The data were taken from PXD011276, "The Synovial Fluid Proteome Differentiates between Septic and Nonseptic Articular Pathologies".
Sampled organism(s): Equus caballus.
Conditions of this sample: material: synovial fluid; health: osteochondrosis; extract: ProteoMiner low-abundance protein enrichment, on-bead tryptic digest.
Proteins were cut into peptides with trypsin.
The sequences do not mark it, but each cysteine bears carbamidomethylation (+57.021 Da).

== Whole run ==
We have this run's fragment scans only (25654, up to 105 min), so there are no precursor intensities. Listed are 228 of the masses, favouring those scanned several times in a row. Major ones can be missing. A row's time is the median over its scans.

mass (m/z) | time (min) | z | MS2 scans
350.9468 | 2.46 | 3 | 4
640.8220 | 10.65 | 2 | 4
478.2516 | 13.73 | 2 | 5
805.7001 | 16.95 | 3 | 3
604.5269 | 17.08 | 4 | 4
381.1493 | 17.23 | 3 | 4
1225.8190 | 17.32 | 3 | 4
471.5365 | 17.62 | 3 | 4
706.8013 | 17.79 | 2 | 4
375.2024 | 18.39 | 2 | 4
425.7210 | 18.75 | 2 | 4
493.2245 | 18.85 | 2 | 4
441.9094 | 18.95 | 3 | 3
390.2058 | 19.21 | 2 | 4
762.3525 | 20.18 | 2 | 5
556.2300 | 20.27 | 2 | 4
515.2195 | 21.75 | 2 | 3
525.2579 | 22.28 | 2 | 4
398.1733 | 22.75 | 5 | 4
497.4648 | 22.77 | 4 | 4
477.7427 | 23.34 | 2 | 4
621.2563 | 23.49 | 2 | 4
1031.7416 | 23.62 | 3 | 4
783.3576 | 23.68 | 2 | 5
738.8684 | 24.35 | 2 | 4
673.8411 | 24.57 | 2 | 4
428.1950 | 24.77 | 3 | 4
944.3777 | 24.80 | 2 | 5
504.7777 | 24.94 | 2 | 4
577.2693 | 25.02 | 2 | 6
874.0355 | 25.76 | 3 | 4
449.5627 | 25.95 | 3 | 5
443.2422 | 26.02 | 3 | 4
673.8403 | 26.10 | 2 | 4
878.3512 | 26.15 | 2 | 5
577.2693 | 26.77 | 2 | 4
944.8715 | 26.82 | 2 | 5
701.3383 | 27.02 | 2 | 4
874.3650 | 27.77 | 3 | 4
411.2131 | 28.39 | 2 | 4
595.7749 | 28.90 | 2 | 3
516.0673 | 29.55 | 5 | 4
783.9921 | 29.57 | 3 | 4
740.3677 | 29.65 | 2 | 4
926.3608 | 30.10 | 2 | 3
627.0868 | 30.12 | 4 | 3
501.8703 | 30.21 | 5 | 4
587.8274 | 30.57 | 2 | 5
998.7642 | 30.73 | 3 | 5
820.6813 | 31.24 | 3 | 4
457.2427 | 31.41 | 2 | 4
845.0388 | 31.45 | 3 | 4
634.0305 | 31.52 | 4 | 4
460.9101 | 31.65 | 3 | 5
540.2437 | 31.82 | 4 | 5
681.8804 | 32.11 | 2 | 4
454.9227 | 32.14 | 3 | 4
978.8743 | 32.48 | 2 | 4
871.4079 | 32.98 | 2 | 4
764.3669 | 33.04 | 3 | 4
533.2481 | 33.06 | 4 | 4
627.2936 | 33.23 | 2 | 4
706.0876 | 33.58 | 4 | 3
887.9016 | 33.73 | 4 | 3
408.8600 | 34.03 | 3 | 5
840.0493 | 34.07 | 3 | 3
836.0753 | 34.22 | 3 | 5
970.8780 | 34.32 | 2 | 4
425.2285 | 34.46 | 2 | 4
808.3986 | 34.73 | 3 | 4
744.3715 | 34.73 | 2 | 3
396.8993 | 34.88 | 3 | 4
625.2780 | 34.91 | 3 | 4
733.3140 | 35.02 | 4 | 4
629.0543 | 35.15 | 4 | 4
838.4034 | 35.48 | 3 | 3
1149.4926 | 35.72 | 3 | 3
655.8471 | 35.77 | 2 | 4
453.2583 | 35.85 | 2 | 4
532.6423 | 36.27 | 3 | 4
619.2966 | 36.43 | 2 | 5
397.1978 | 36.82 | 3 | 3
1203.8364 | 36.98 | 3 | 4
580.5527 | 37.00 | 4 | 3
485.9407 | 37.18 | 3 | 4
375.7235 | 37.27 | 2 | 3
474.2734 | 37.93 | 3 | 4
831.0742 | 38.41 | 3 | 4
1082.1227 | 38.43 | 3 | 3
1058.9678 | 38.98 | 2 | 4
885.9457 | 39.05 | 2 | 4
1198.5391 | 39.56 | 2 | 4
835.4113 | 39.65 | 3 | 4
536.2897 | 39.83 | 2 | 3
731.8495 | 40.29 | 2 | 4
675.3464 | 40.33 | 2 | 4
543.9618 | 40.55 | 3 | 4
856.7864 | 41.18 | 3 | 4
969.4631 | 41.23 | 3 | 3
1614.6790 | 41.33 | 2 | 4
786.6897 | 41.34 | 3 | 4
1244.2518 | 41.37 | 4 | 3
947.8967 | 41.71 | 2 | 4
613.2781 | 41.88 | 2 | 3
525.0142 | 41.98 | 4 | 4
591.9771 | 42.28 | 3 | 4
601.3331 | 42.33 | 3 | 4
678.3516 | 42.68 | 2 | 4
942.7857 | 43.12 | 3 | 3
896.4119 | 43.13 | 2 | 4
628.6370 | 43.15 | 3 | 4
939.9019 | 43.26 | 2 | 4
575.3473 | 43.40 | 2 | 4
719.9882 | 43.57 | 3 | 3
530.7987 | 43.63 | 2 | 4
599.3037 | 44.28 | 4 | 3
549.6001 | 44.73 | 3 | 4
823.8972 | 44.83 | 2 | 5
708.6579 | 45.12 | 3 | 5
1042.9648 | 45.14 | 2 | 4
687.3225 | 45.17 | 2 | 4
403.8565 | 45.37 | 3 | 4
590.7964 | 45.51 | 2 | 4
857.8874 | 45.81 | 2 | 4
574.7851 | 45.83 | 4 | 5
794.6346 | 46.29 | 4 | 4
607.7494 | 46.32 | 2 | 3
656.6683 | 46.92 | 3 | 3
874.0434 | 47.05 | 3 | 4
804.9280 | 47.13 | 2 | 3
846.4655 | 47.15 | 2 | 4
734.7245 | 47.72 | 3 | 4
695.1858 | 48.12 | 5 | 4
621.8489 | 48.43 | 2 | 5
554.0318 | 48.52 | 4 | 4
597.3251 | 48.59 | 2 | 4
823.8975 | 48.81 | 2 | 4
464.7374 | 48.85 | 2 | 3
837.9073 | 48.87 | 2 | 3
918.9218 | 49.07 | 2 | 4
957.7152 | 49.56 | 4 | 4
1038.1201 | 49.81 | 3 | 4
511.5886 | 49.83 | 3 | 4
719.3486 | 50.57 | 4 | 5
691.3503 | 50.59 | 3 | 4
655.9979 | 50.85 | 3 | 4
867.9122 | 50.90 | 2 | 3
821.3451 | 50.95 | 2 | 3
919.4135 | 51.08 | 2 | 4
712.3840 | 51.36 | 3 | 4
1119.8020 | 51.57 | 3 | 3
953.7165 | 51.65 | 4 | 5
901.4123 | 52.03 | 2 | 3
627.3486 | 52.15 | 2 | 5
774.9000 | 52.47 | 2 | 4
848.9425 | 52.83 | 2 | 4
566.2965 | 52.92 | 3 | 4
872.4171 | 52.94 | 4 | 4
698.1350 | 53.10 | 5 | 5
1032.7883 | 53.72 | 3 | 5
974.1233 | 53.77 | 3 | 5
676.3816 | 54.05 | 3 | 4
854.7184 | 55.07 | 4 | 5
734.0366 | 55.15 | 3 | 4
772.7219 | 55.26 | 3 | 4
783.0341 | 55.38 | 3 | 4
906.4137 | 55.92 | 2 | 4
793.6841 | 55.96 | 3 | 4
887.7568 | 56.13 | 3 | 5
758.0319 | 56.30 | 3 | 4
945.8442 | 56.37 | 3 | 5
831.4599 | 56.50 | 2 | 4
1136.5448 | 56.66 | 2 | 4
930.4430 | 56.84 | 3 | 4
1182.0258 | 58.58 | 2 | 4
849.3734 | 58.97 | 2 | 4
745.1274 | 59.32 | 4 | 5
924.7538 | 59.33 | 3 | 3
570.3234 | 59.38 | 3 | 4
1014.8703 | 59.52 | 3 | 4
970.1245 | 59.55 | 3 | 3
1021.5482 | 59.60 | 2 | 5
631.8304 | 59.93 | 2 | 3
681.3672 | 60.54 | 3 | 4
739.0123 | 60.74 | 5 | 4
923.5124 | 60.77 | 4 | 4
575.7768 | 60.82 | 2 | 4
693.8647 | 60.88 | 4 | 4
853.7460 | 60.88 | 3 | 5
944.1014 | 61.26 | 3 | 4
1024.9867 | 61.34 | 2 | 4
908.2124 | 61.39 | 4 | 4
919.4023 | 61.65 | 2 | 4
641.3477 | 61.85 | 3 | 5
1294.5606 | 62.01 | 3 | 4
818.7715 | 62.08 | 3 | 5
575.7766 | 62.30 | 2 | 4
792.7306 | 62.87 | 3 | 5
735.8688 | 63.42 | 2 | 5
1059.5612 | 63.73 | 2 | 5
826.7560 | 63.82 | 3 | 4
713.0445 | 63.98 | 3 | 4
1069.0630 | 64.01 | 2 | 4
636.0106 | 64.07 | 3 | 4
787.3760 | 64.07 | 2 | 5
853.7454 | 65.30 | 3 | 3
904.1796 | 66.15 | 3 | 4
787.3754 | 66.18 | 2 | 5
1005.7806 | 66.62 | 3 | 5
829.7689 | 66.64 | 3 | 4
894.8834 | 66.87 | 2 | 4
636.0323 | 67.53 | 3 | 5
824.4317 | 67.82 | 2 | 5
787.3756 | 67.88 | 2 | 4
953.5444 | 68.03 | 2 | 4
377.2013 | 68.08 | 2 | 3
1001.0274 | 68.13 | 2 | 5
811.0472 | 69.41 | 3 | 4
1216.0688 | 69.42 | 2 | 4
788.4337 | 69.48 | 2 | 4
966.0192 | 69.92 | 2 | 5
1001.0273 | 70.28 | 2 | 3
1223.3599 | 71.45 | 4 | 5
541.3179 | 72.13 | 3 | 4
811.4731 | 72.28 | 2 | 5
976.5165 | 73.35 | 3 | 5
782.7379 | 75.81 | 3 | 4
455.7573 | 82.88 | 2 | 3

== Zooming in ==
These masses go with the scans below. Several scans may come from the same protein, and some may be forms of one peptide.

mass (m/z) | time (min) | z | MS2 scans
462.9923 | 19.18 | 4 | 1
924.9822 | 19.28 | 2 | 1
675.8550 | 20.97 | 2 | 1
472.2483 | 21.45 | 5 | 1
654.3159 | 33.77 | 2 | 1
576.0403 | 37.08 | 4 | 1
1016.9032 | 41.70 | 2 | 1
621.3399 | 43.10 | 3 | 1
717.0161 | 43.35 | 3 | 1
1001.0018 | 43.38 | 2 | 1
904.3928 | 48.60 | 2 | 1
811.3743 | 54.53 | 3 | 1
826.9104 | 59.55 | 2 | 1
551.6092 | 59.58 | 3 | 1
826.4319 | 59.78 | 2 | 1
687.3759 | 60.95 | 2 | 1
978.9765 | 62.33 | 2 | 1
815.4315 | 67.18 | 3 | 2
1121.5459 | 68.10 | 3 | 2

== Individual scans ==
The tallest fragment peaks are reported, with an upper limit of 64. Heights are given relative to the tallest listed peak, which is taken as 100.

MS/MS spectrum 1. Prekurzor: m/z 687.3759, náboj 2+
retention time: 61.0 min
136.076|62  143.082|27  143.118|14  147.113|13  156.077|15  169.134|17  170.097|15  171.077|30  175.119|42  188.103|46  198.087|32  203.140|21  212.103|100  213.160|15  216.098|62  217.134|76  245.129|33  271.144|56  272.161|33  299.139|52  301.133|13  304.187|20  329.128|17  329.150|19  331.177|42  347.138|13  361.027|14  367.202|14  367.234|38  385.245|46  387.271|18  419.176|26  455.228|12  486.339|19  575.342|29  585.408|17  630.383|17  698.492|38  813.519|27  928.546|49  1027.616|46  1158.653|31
Leading candidate: NTMVDDLVVLVR - firm, 99%
Fragment assignments: y1 (175.119) | a2 (188.103) | b2-H2O (198.087) | b2 (216.098) | b3-H2O (329.128) | b3 (347.138) | y3 (387.271) | y4 (486.339) | y5 (585.408) | y6 (698.492) | y7 (813.519) | y8 (928.546) | y9 (1027.616) | y10 (1158.653)

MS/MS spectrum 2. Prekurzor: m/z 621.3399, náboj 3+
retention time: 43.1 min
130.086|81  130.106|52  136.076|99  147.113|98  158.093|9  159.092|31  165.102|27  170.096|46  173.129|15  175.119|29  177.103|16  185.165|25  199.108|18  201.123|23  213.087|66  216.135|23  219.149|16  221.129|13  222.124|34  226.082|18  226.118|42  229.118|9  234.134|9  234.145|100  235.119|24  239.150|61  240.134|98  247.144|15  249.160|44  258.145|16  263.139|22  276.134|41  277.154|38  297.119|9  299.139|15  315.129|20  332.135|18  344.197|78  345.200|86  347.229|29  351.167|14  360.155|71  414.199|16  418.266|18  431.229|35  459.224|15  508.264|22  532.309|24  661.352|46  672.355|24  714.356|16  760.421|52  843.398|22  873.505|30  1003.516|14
Leading candidate: QKFQEAEKLVENALSK - firm, 99%
Fragment assignments: y1-NH3 (130.086) | y1 (147.113) | y4-NH3^2+ (201.123) | y2-H2O (216.135) | y2 (234.145) | b2-H2O (239.150) | b2-NH3 (240.134) | y5-NH3^2+ (258.145) | internal-ENA-H2O (297.119) | internal-ENA (315.129) | y3 (347.229) | internal-VENA (414.199) | y4 (418.266) | y5 (532.309) | y6 (661.352) | b6-H2O (714.356) | y7 (760.421) | b7-H2O (843.398) | y8 (873.505)

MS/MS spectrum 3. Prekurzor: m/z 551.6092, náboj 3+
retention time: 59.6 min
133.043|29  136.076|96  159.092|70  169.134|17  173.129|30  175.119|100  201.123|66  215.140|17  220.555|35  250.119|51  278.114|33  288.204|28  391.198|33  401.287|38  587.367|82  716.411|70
Leading candidate: NYLEGTCVEWLLR - firm, 99%
Fragment assignments: immonium C(cam) (133.043) | immonium Y (136.076) | immonium W (159.092) | y1 (175.119) | a2 (250.119) | b2 (278.114) | y2 (288.204) | b3 (391.198) | y3 (401.287) | y4 (587.367) | y5 (716.411)

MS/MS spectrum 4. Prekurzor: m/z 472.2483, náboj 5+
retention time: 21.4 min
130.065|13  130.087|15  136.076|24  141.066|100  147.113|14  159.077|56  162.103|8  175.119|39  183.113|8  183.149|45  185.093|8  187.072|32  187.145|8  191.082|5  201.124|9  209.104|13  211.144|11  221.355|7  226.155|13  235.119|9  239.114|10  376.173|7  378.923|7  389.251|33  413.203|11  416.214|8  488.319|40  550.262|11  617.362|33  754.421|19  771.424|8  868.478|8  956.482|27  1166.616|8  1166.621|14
Leading candidate: ADPPKAHVTHHPISDHEVTLR - good, 90%
Fragment assignments: a2 (159.077) | y1 (175.119) | internal-VT-H2O (183.113) | internal-PI-CO (183.149) | b2 (187.072) | internal-VT (201.124) | internal-AH (209.104) | internal-PI (211.144) | internal-PK (226.155) | internal-HP (235.119) | internal-TH (239.114) | internal-THH (376.173) | y3 (389.251) | internal-PISD (413.203) | y4 (488.319) | internal-PISDH (550.262) | y5 (617.362) | y6 (754.421) | y8 (956.482) | y10 (1166.616)

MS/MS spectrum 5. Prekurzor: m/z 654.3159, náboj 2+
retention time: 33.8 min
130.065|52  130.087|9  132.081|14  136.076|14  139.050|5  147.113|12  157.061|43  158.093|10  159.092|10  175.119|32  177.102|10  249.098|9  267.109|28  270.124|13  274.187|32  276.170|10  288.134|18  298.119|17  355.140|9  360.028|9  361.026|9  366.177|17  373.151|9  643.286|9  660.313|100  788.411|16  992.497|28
Leading candidate: EWGFKPCEVR - firm, 99%
Fragment assignments: y1-NH3 (158.093) | immonium W (159.092) | y1 (175.119) | y2 (274.187) | internal-FK (276.170) | a2 (288.134) | b2-H2O (298.119) | b3-H2O (355.140) | b3 (373.151) | y5-NH3 (643.286) | y5 (660.313) | y6 (788.411) | y8 (992.497)

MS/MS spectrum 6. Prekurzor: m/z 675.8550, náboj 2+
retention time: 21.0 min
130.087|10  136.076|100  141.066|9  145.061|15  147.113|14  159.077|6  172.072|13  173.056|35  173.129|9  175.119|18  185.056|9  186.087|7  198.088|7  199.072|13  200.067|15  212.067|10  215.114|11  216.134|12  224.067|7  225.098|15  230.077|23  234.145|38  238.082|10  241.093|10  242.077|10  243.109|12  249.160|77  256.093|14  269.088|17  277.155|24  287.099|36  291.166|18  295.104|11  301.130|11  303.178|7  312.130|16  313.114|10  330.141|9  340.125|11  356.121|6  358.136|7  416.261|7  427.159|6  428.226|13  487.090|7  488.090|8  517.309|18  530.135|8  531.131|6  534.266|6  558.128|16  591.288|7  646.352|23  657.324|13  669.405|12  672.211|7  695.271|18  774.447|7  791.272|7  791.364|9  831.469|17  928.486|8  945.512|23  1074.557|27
Leading candidate: YLENGKETLQR - firm, 99%
Fragment assignments: immonium Y (136.076) | y1 (175.119) | a2 (249.160) | b2 (277.155) | y2 (303.178) | y3 (416.261) | y4 (517.309) | y5 (646.352) | y6 (774.447) | y7 (831.469) | y8-NH3 (928.486) | y8 (945.512) | y9 (1074.557)

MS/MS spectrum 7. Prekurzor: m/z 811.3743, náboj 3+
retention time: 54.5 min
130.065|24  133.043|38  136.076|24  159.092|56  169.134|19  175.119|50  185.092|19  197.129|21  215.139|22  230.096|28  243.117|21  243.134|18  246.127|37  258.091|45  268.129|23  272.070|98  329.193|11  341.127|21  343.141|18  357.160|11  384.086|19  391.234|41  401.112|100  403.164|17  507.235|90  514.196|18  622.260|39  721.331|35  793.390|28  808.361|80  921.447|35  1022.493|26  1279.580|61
Leading candidate: WSSPPPVCLEPCTLSVDSMNR - good, 90%
Fragment assignments: immonium C(cam) (133.043) | immonium W (159.092) | internal-PV-CO (169.134) | y1 (175.119) | internal-SP (185.092) | internal-PV (197.129) | internal-TL (215.139) | internal-PC-CO (230.096) | internal-LE (243.134) | a2 (246.127) | internal-PC (258.091) | b3-H2O (343.141) | internal-PVC (357.160) | internal-PPPV (391.234) | internal-CLE (403.164) | y4 (507.235) | y5 (622.260) | y6 (721.331) | y7 (808.361) | y8 (921.447) | y9 (1022.493) | y11 (1279.580)

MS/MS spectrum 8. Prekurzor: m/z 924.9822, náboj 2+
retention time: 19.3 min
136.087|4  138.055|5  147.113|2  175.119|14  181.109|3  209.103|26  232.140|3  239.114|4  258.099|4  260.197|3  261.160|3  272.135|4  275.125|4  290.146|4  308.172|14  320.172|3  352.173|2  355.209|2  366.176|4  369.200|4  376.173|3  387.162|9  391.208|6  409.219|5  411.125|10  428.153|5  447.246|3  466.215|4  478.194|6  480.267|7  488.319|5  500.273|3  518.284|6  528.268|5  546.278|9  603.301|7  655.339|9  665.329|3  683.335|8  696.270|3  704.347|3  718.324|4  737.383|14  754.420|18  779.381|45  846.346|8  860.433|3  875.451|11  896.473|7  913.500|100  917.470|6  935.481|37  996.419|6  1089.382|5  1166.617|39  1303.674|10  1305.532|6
Relative to scan 4, the neutral mass is about 508.26 Da lighter. Recurring here: that scan's y1, y4, y6 and y10.
Leading candidate: AHVTHHPISDHEVTLR - firm, 98%
Fragment assignments: y1 (175.119) | a2 (181.109) | b2 (209.103) | b3 (308.172) | internal-HEV (366.176) | internal-THH (376.173) | b4-H2O (391.208) | b4 (409.219) | y4 (488.319) | a5 (518.284) | b5-H2O (528.268) | b5 (546.278) | a6 (655.339) | b6-H2O (665.329) | b6 (683.335) | y6 (754.420) | y10 (1166.617) | y11 (1303.674)

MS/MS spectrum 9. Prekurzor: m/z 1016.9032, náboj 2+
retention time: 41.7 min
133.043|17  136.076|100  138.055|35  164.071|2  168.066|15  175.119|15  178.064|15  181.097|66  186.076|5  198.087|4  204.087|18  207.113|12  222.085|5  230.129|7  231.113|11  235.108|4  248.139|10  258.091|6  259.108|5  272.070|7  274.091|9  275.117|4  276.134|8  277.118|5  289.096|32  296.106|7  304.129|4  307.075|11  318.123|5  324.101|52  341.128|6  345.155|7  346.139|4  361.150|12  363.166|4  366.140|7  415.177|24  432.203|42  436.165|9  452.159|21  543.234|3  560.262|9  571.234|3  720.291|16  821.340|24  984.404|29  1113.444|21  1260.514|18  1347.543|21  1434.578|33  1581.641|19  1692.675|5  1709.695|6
Leading candidate: YCQFSSFEYTCQPCR - firm, 99%
Fragment assignments: immonium C(cam) (133.043) | immonium Y (136.076) | y1 (175.119) | internal-FS-CO (207.113) | internal-FS (235.108) | internal-QF-CO (248.139) | internal-PC (258.091) | internal-FE-H2O (259.108) | internal-QF (276.134) | internal-FE (277.118) | internal-CQ (289.096) | a2 (296.106) | y2-NH3 (318.123) | b2 (324.101) | internal-QFS-H2O (345.155) | internal-QFS (363.166) | y3-NH3 (415.177) | y3 (432.203) | internal-CQF (436.165) | b3 (452.159) | y4-NH3 (543.234) | y4 (560.262) | y5 (720.291) | y6 (821.340) | y7 (984.404) | y8 (1113.444) | y9 (1260.514) | y10 (1347.543) | y11 (1434.578) | y12 (1581.641) | y13-NH3 (1692.675) | y13 (1709.695)

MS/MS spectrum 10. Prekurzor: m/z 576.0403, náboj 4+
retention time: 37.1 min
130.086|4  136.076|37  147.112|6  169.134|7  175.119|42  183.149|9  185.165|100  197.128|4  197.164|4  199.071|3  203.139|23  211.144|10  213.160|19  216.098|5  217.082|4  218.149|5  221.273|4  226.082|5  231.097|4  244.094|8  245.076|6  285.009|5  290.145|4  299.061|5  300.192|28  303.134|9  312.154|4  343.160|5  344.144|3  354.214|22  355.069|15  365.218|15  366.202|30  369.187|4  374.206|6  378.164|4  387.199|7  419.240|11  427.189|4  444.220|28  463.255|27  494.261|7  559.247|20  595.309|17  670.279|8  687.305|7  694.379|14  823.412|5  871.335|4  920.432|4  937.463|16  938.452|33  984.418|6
Leading candidate: no peptide assigned

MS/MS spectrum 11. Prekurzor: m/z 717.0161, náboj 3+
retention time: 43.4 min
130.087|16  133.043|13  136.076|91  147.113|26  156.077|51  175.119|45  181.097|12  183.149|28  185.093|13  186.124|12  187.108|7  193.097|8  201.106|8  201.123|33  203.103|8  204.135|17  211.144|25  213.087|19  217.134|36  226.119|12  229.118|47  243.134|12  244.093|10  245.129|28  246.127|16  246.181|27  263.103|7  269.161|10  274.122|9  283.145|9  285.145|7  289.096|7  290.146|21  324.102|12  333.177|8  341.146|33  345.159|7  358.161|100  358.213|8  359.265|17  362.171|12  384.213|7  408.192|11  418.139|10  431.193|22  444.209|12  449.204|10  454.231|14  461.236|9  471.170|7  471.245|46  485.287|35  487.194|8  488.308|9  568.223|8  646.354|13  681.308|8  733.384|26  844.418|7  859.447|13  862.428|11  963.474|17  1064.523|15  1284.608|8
Leading candidate: LPFYCLAGYTTESGKQEGK - firm, 99%
Fragment assignments: y1-NH3 (130.087) | immonium C(cam) (133.043) | immonium Y (136.076) | y1 (147.113) | a2 (183.149) | y2-H2O (186.124) | y2-NH3 (187.108) | y2 (204.135) | b2 (211.144) | y3 (333.177) | internal-CLA (345.159) | b3 (358.213) | internal-PFY (408.192) | y4-NH3 (444.209) | y4 (461.236) | internal-FYC (471.170) | internal-PFYC (568.223) | y6 (646.354) | b5 (681.308) | y7 (733.384) | y8-H2O (844.418) | y8 (862.428) | y9 (963.474) | y10 (1064.523) | y12 (1284.608)

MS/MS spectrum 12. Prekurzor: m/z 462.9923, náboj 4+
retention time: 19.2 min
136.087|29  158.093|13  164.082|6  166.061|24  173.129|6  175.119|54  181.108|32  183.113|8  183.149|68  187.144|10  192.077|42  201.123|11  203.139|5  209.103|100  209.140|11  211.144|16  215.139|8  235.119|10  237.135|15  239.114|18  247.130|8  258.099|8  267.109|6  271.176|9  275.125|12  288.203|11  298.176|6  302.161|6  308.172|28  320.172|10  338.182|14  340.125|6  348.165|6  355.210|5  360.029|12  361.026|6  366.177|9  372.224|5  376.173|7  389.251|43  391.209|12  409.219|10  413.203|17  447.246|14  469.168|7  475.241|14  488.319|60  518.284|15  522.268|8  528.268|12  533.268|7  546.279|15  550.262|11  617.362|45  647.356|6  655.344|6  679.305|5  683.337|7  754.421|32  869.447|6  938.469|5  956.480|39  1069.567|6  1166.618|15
Same neutral mass as scan 8, in a different charge state and at about the same time. The peaks in common include scan 8's b3, b4, b5, b6, y1, y4, y6 and y10.
Leading candidate: AHVTHHPISDHEVTLR - firm, 99%
Fragment assignments: y1-NH3 (158.093) | internal-VT-CO (173.129) | y1 (175.119) | a2 (181.108) | internal-VT-H2O (183.113) | internal-PI-CO (183.149) | internal-TL-CO (187.144) | internal-VT (201.123) | b2 (209.103) | internal-HV-CO (209.140) | internal-PI (211.144) | internal-TL (215.139) | internal-HP (235.119) | internal-HV (237.135) | internal-TH (239.114) | internal-HH-CO (247.130) | internal-HE (267.109) | y2-NH3 (271.176) | internal-HH (275.125) | y2 (288.203) | internal-PIS (298.176) | b3 (308.172) | internal-HVT-H2O (320.172) | internal-HVT (338.182) | internal-SDH (340.125) | internal-HEV-H2O (348.165) | internal-HEV (366.177) | y3-NH3 (372.224) | internal-THH (376.173) | y3 (389.251) | b4-H2O (391.209) | b4 (409.219) | internal-PISD (413.203) | internal-SDHE (469.168) | internal-HVTH (475.241) | y4 (488.319) | a5 (518.284) | b5-H2O (528.268) | b5 (546.279) | internal-PISDH (550.262) | y5 (617.362) | a6 (655.344) | internal-PISDHE (679.305) | b6 (683.337) | y6 (754.421) | y7 (869.447) | y8-H2O (938.469) | y8 (956.480) | y9 (1069.567) | y10 (1166.618)

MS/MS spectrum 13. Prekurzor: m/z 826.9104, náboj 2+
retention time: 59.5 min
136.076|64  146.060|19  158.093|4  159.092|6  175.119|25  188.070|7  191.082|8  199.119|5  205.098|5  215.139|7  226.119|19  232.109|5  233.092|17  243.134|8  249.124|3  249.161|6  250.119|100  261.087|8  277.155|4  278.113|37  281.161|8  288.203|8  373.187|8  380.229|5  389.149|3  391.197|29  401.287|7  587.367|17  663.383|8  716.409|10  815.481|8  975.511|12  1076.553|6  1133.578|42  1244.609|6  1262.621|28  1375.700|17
Same neutral mass as scan 3, in a different charge state and at about the same time. The peaks in common include scan 3's b2, b3, y1, y2, y3, y4 and y5.
Leading candidate: NYLEGTCVEWLLR - firm, 99%
Fragment assignments: immonium Y (136.076) | y1-NH3 (158.093) | immonium W (159.092) | y1 (175.119) | internal-LE-CO (215.139) | internal-LE (243.134) | internal-YL-CO (249.161) | a2 (250.119) | b2-NH3 (261.087) | internal-YL (277.155) | b2 (278.113) | y2 (288.203) | b3-H2O (373.187) | internal-CVE (389.149) | b3 (391.197) | y3 (401.287) | y4 (587.367) | y5 (716.409) | y6 (815.481) | y7 (975.511) | y8 (1076.553) | y9 (1133.578) | y10-H2O (1244.609) | y10 (1262.621) | y11 (1375.700)

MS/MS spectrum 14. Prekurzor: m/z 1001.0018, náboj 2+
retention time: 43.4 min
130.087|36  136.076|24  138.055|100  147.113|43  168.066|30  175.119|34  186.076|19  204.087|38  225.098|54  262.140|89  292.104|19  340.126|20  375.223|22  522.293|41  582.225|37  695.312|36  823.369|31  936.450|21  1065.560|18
Leading candidate: HSDNQLQLTTGNGLFIDK - firm, 99%
Fragment assignments: y1-NH3 (130.087) | y1 (147.113) | b2 (225.098) | y2 (262.140) | b3 (340.126) | y3 (375.223) | y4 (522.293) | b5 (582.225) | b6 (695.312) | b7 (823.369) | b8 (936.450) | y10 (1065.560)

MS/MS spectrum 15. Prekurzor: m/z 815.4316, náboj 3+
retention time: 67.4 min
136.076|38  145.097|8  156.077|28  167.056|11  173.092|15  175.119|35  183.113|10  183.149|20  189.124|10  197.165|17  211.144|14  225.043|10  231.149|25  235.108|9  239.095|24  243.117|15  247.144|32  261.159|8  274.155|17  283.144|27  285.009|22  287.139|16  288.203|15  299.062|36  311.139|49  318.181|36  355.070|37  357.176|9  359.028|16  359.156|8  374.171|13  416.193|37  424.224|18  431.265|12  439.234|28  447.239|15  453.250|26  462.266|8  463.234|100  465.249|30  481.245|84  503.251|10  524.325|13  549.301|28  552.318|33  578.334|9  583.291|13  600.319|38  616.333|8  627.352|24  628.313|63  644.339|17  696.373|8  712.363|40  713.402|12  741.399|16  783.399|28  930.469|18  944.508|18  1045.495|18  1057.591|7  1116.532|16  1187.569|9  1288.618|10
Leading candidate: IKAEPLYELVTAADFAYSSTVR - firm, 99%
Fragment assignments: immonium Y (136.076) | y1 (175.119) | b5-H2O^2+ (261.159) | y4 (462.266) | y5 (549.301) | y6 (712.363) | y7 (783.399) | y8 (930.469) | b8 (944.508) | y9 (1045.495) | b9 (1057.591) | y10 (1116.532) | y11 (1187.569) | y12 (1288.618)

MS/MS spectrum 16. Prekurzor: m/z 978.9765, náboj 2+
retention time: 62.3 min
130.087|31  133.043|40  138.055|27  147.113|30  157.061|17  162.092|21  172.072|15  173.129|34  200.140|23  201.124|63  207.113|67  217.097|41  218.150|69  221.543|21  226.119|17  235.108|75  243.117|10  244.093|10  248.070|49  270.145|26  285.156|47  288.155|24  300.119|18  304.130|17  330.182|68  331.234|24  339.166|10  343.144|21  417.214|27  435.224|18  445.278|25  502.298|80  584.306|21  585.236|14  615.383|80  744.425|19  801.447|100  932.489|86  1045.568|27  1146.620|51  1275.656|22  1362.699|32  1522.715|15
Leading candidate: FSLSCSETLMGELGNIAK - firm, 99%
Fragment assignments: y1-NH3 (130.087) | immonium C(cam) (133.043) | y1 (147.113) | internal-GN (172.072) | y2-H2O (200.140) | y2-NH3 (201.124) | a2 (207.113) | b2-H2O (217.097) | y2 (218.150) | b2 (235.108) | internal-SC (248.070) | internal-SLS-H2O (270.145) | internal-LGN (285.156) | internal-SLS (288.155) | b3-H2O (330.182) | y3 (331.234) | b4-H2O (417.214) | b4 (435.224) | y4 (445.278) | y5 (502.298) | y6 (615.383) | y7 (744.425) | y8 (801.447) | y9 (932.489) | y10 (1045.568) | y11 (1146.620) | y12 (1275.656) | y13 (1362.699) | y14 (1522.715)

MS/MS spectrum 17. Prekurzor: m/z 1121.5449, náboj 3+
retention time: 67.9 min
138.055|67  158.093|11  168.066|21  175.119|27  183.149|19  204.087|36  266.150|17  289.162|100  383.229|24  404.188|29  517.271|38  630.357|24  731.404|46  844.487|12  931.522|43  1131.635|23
Leading candidate: VETDAQTGLPSVVLGECSDDSASISLTLLDNR - good, 90%
Fragment assignments: y1-NH3 (158.093) | y1 (175.119) | y2 (289.162) | internal-PSVV (383.229) | y3 (404.188) | y4 (517.271) | y5 (630.357) | y6 (731.404) | y7 (844.487) | y8 (931.522) | y10 (1131.635)

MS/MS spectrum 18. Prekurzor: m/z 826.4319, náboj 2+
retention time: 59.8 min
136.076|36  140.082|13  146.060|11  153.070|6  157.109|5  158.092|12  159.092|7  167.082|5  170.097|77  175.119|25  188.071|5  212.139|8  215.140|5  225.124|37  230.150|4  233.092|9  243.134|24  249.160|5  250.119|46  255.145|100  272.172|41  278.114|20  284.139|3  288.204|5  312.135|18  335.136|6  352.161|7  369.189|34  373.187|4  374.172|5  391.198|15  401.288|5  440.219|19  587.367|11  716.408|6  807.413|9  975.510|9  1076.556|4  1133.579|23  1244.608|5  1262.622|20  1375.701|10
Leading candidate: NYLKGTCVEWLLR - firm, 99%
Fragment assignments: immonium Y (136.076) | y1-H2O (157.109) | y1-NH3 (158.092) | immonium W (159.092) | y1 (175.119) | a2 (250.119) | b2 (278.114) | y2 (288.204) | b3-H2O (373.187) | b3-NH3 (374.172) | b3 (391.198) | y3 (401.288) | y4 (587.367) | y5 (716.408) | y7 (975.510) | y8 (1076.556) | y9 (1133.579)

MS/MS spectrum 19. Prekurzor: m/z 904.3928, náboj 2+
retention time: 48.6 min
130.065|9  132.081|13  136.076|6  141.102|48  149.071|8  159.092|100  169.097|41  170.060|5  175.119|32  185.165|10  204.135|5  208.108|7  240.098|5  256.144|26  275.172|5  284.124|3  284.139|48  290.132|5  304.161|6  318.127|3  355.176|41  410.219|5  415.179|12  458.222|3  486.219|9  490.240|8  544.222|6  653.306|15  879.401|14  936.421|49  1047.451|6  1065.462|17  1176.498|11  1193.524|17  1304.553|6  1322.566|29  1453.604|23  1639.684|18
Leading candidate: APWMEQEGPEYWER - firm, 99%
Fragment assignments: immonium Y (136.076) | a2 (141.102) | immonium W (159.092) | b2 (169.097) | y1 (175.119) | internal-PW-CO (256.144) | internal-EGP (284.124) | internal-PW (284.139) | internal-WM-CO (290.132) | y2 (304.161) | internal-WM (318.127) | b3 (355.176) | internal-PWM (415.179) | a4 (458.222) | b4 (486.219) | y3 (490.240) | internal-PWME (544.222) | y4 (653.306) | y6 (879.401) | y7 (936.421) | y8-H2O (1047.451) | y8 (1065.462) | y9-NH3 (1176.498) | y9 (1193.524) | y10-H2O (1304.553) | y10 (1322.566) | y11 (1453.604) | y12 (1639.684)

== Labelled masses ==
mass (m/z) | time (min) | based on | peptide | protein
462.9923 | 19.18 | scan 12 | AHVTHHPISDHEVTLR | Ig-like domain-containing protein (A0A3Q2HJE2)
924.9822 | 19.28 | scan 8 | AHVTHHPISDHEVTLR | Ig-like domain-containing protein (A0A3Q2HJE2)
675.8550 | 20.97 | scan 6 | YLENGKETLQR | Ig-like domain-containing protein (A0A3Q2HJE2)
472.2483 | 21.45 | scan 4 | ADPPKAHVTHHPISDHEVTLR | Ig-like domain-containing protein (A0A3Q2HJE2)
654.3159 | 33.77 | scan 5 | EWGFKPCEVR | GDA
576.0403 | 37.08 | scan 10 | no label | -
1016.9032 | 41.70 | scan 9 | YCQFSSFEYTCQPCR | DKK3
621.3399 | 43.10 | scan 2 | QKFQEAEKLVENALSK | BPIFA2
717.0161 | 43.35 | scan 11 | LPFYCLAGYTTESGKQEGK | F13B
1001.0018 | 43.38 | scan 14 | HSDNQLQLTTGNGLFIDK | SERPINA1
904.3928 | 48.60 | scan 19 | APWMEQEGPEYWER | Ig-like domain-containing protein (A0A3Q2HJE2)
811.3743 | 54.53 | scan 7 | WSSPPPVCLEPCTLSVDSMNR | F13B
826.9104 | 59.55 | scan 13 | NYLEGTCVEWLLR | Ig-like domain-containing protein (A0A3Q2HJE2)
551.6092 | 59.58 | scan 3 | NYLEGTCVEWLLR | Ig-like domain-containing protein (A0A3Q2HJE2)
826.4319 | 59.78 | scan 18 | NYLKGTCVEWLLR | a variant or close relative of Ig-like domain-containing protein (A0A3Q2HJE2)
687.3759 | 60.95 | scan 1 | NTMVDDLVVLVR | C8B
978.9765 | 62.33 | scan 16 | FSLSCSETLMGELGNIAK | GDA
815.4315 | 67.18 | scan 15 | IKAEPLYELVTAADFAYSSTVR | C8B
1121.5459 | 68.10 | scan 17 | VETDAQTGLPSVVLGECSDDSASISLTLLDNR | BPIFA2

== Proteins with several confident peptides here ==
- Scans 1 and 15: 2 peptides of Complement component C8 beta chain (C8B, A0A3Q2LBD1). These scans cover residues 417-428 and 465-486 of its 590 residues.
- Scans 2 and 17: 2 peptides of BPI fold containing family A member 2 (BPIFA2, F7DU87). These scans cover residues 76-91 and 158-189 of its 249 residues.
- Scans 3, 4, 6, 8, 12, 13, 18 and 19: 6 peptides of Ig-like domain-containing protein (A0A3Q2HJE2) or of its close relatives.
- Scans 5 and 16: 2 peptides of Guanine deaminase (GDA, A0A9L0RZV4). These scans cover residues 57-66 and 214-231 of its 465 residues.
- Scans 7 and 11: 2 peptides of Coagulation factor XIII B chain (F13B, A0A9L0S2P1). These scans cover residues 109-127 and 498-518 of its 727 residues.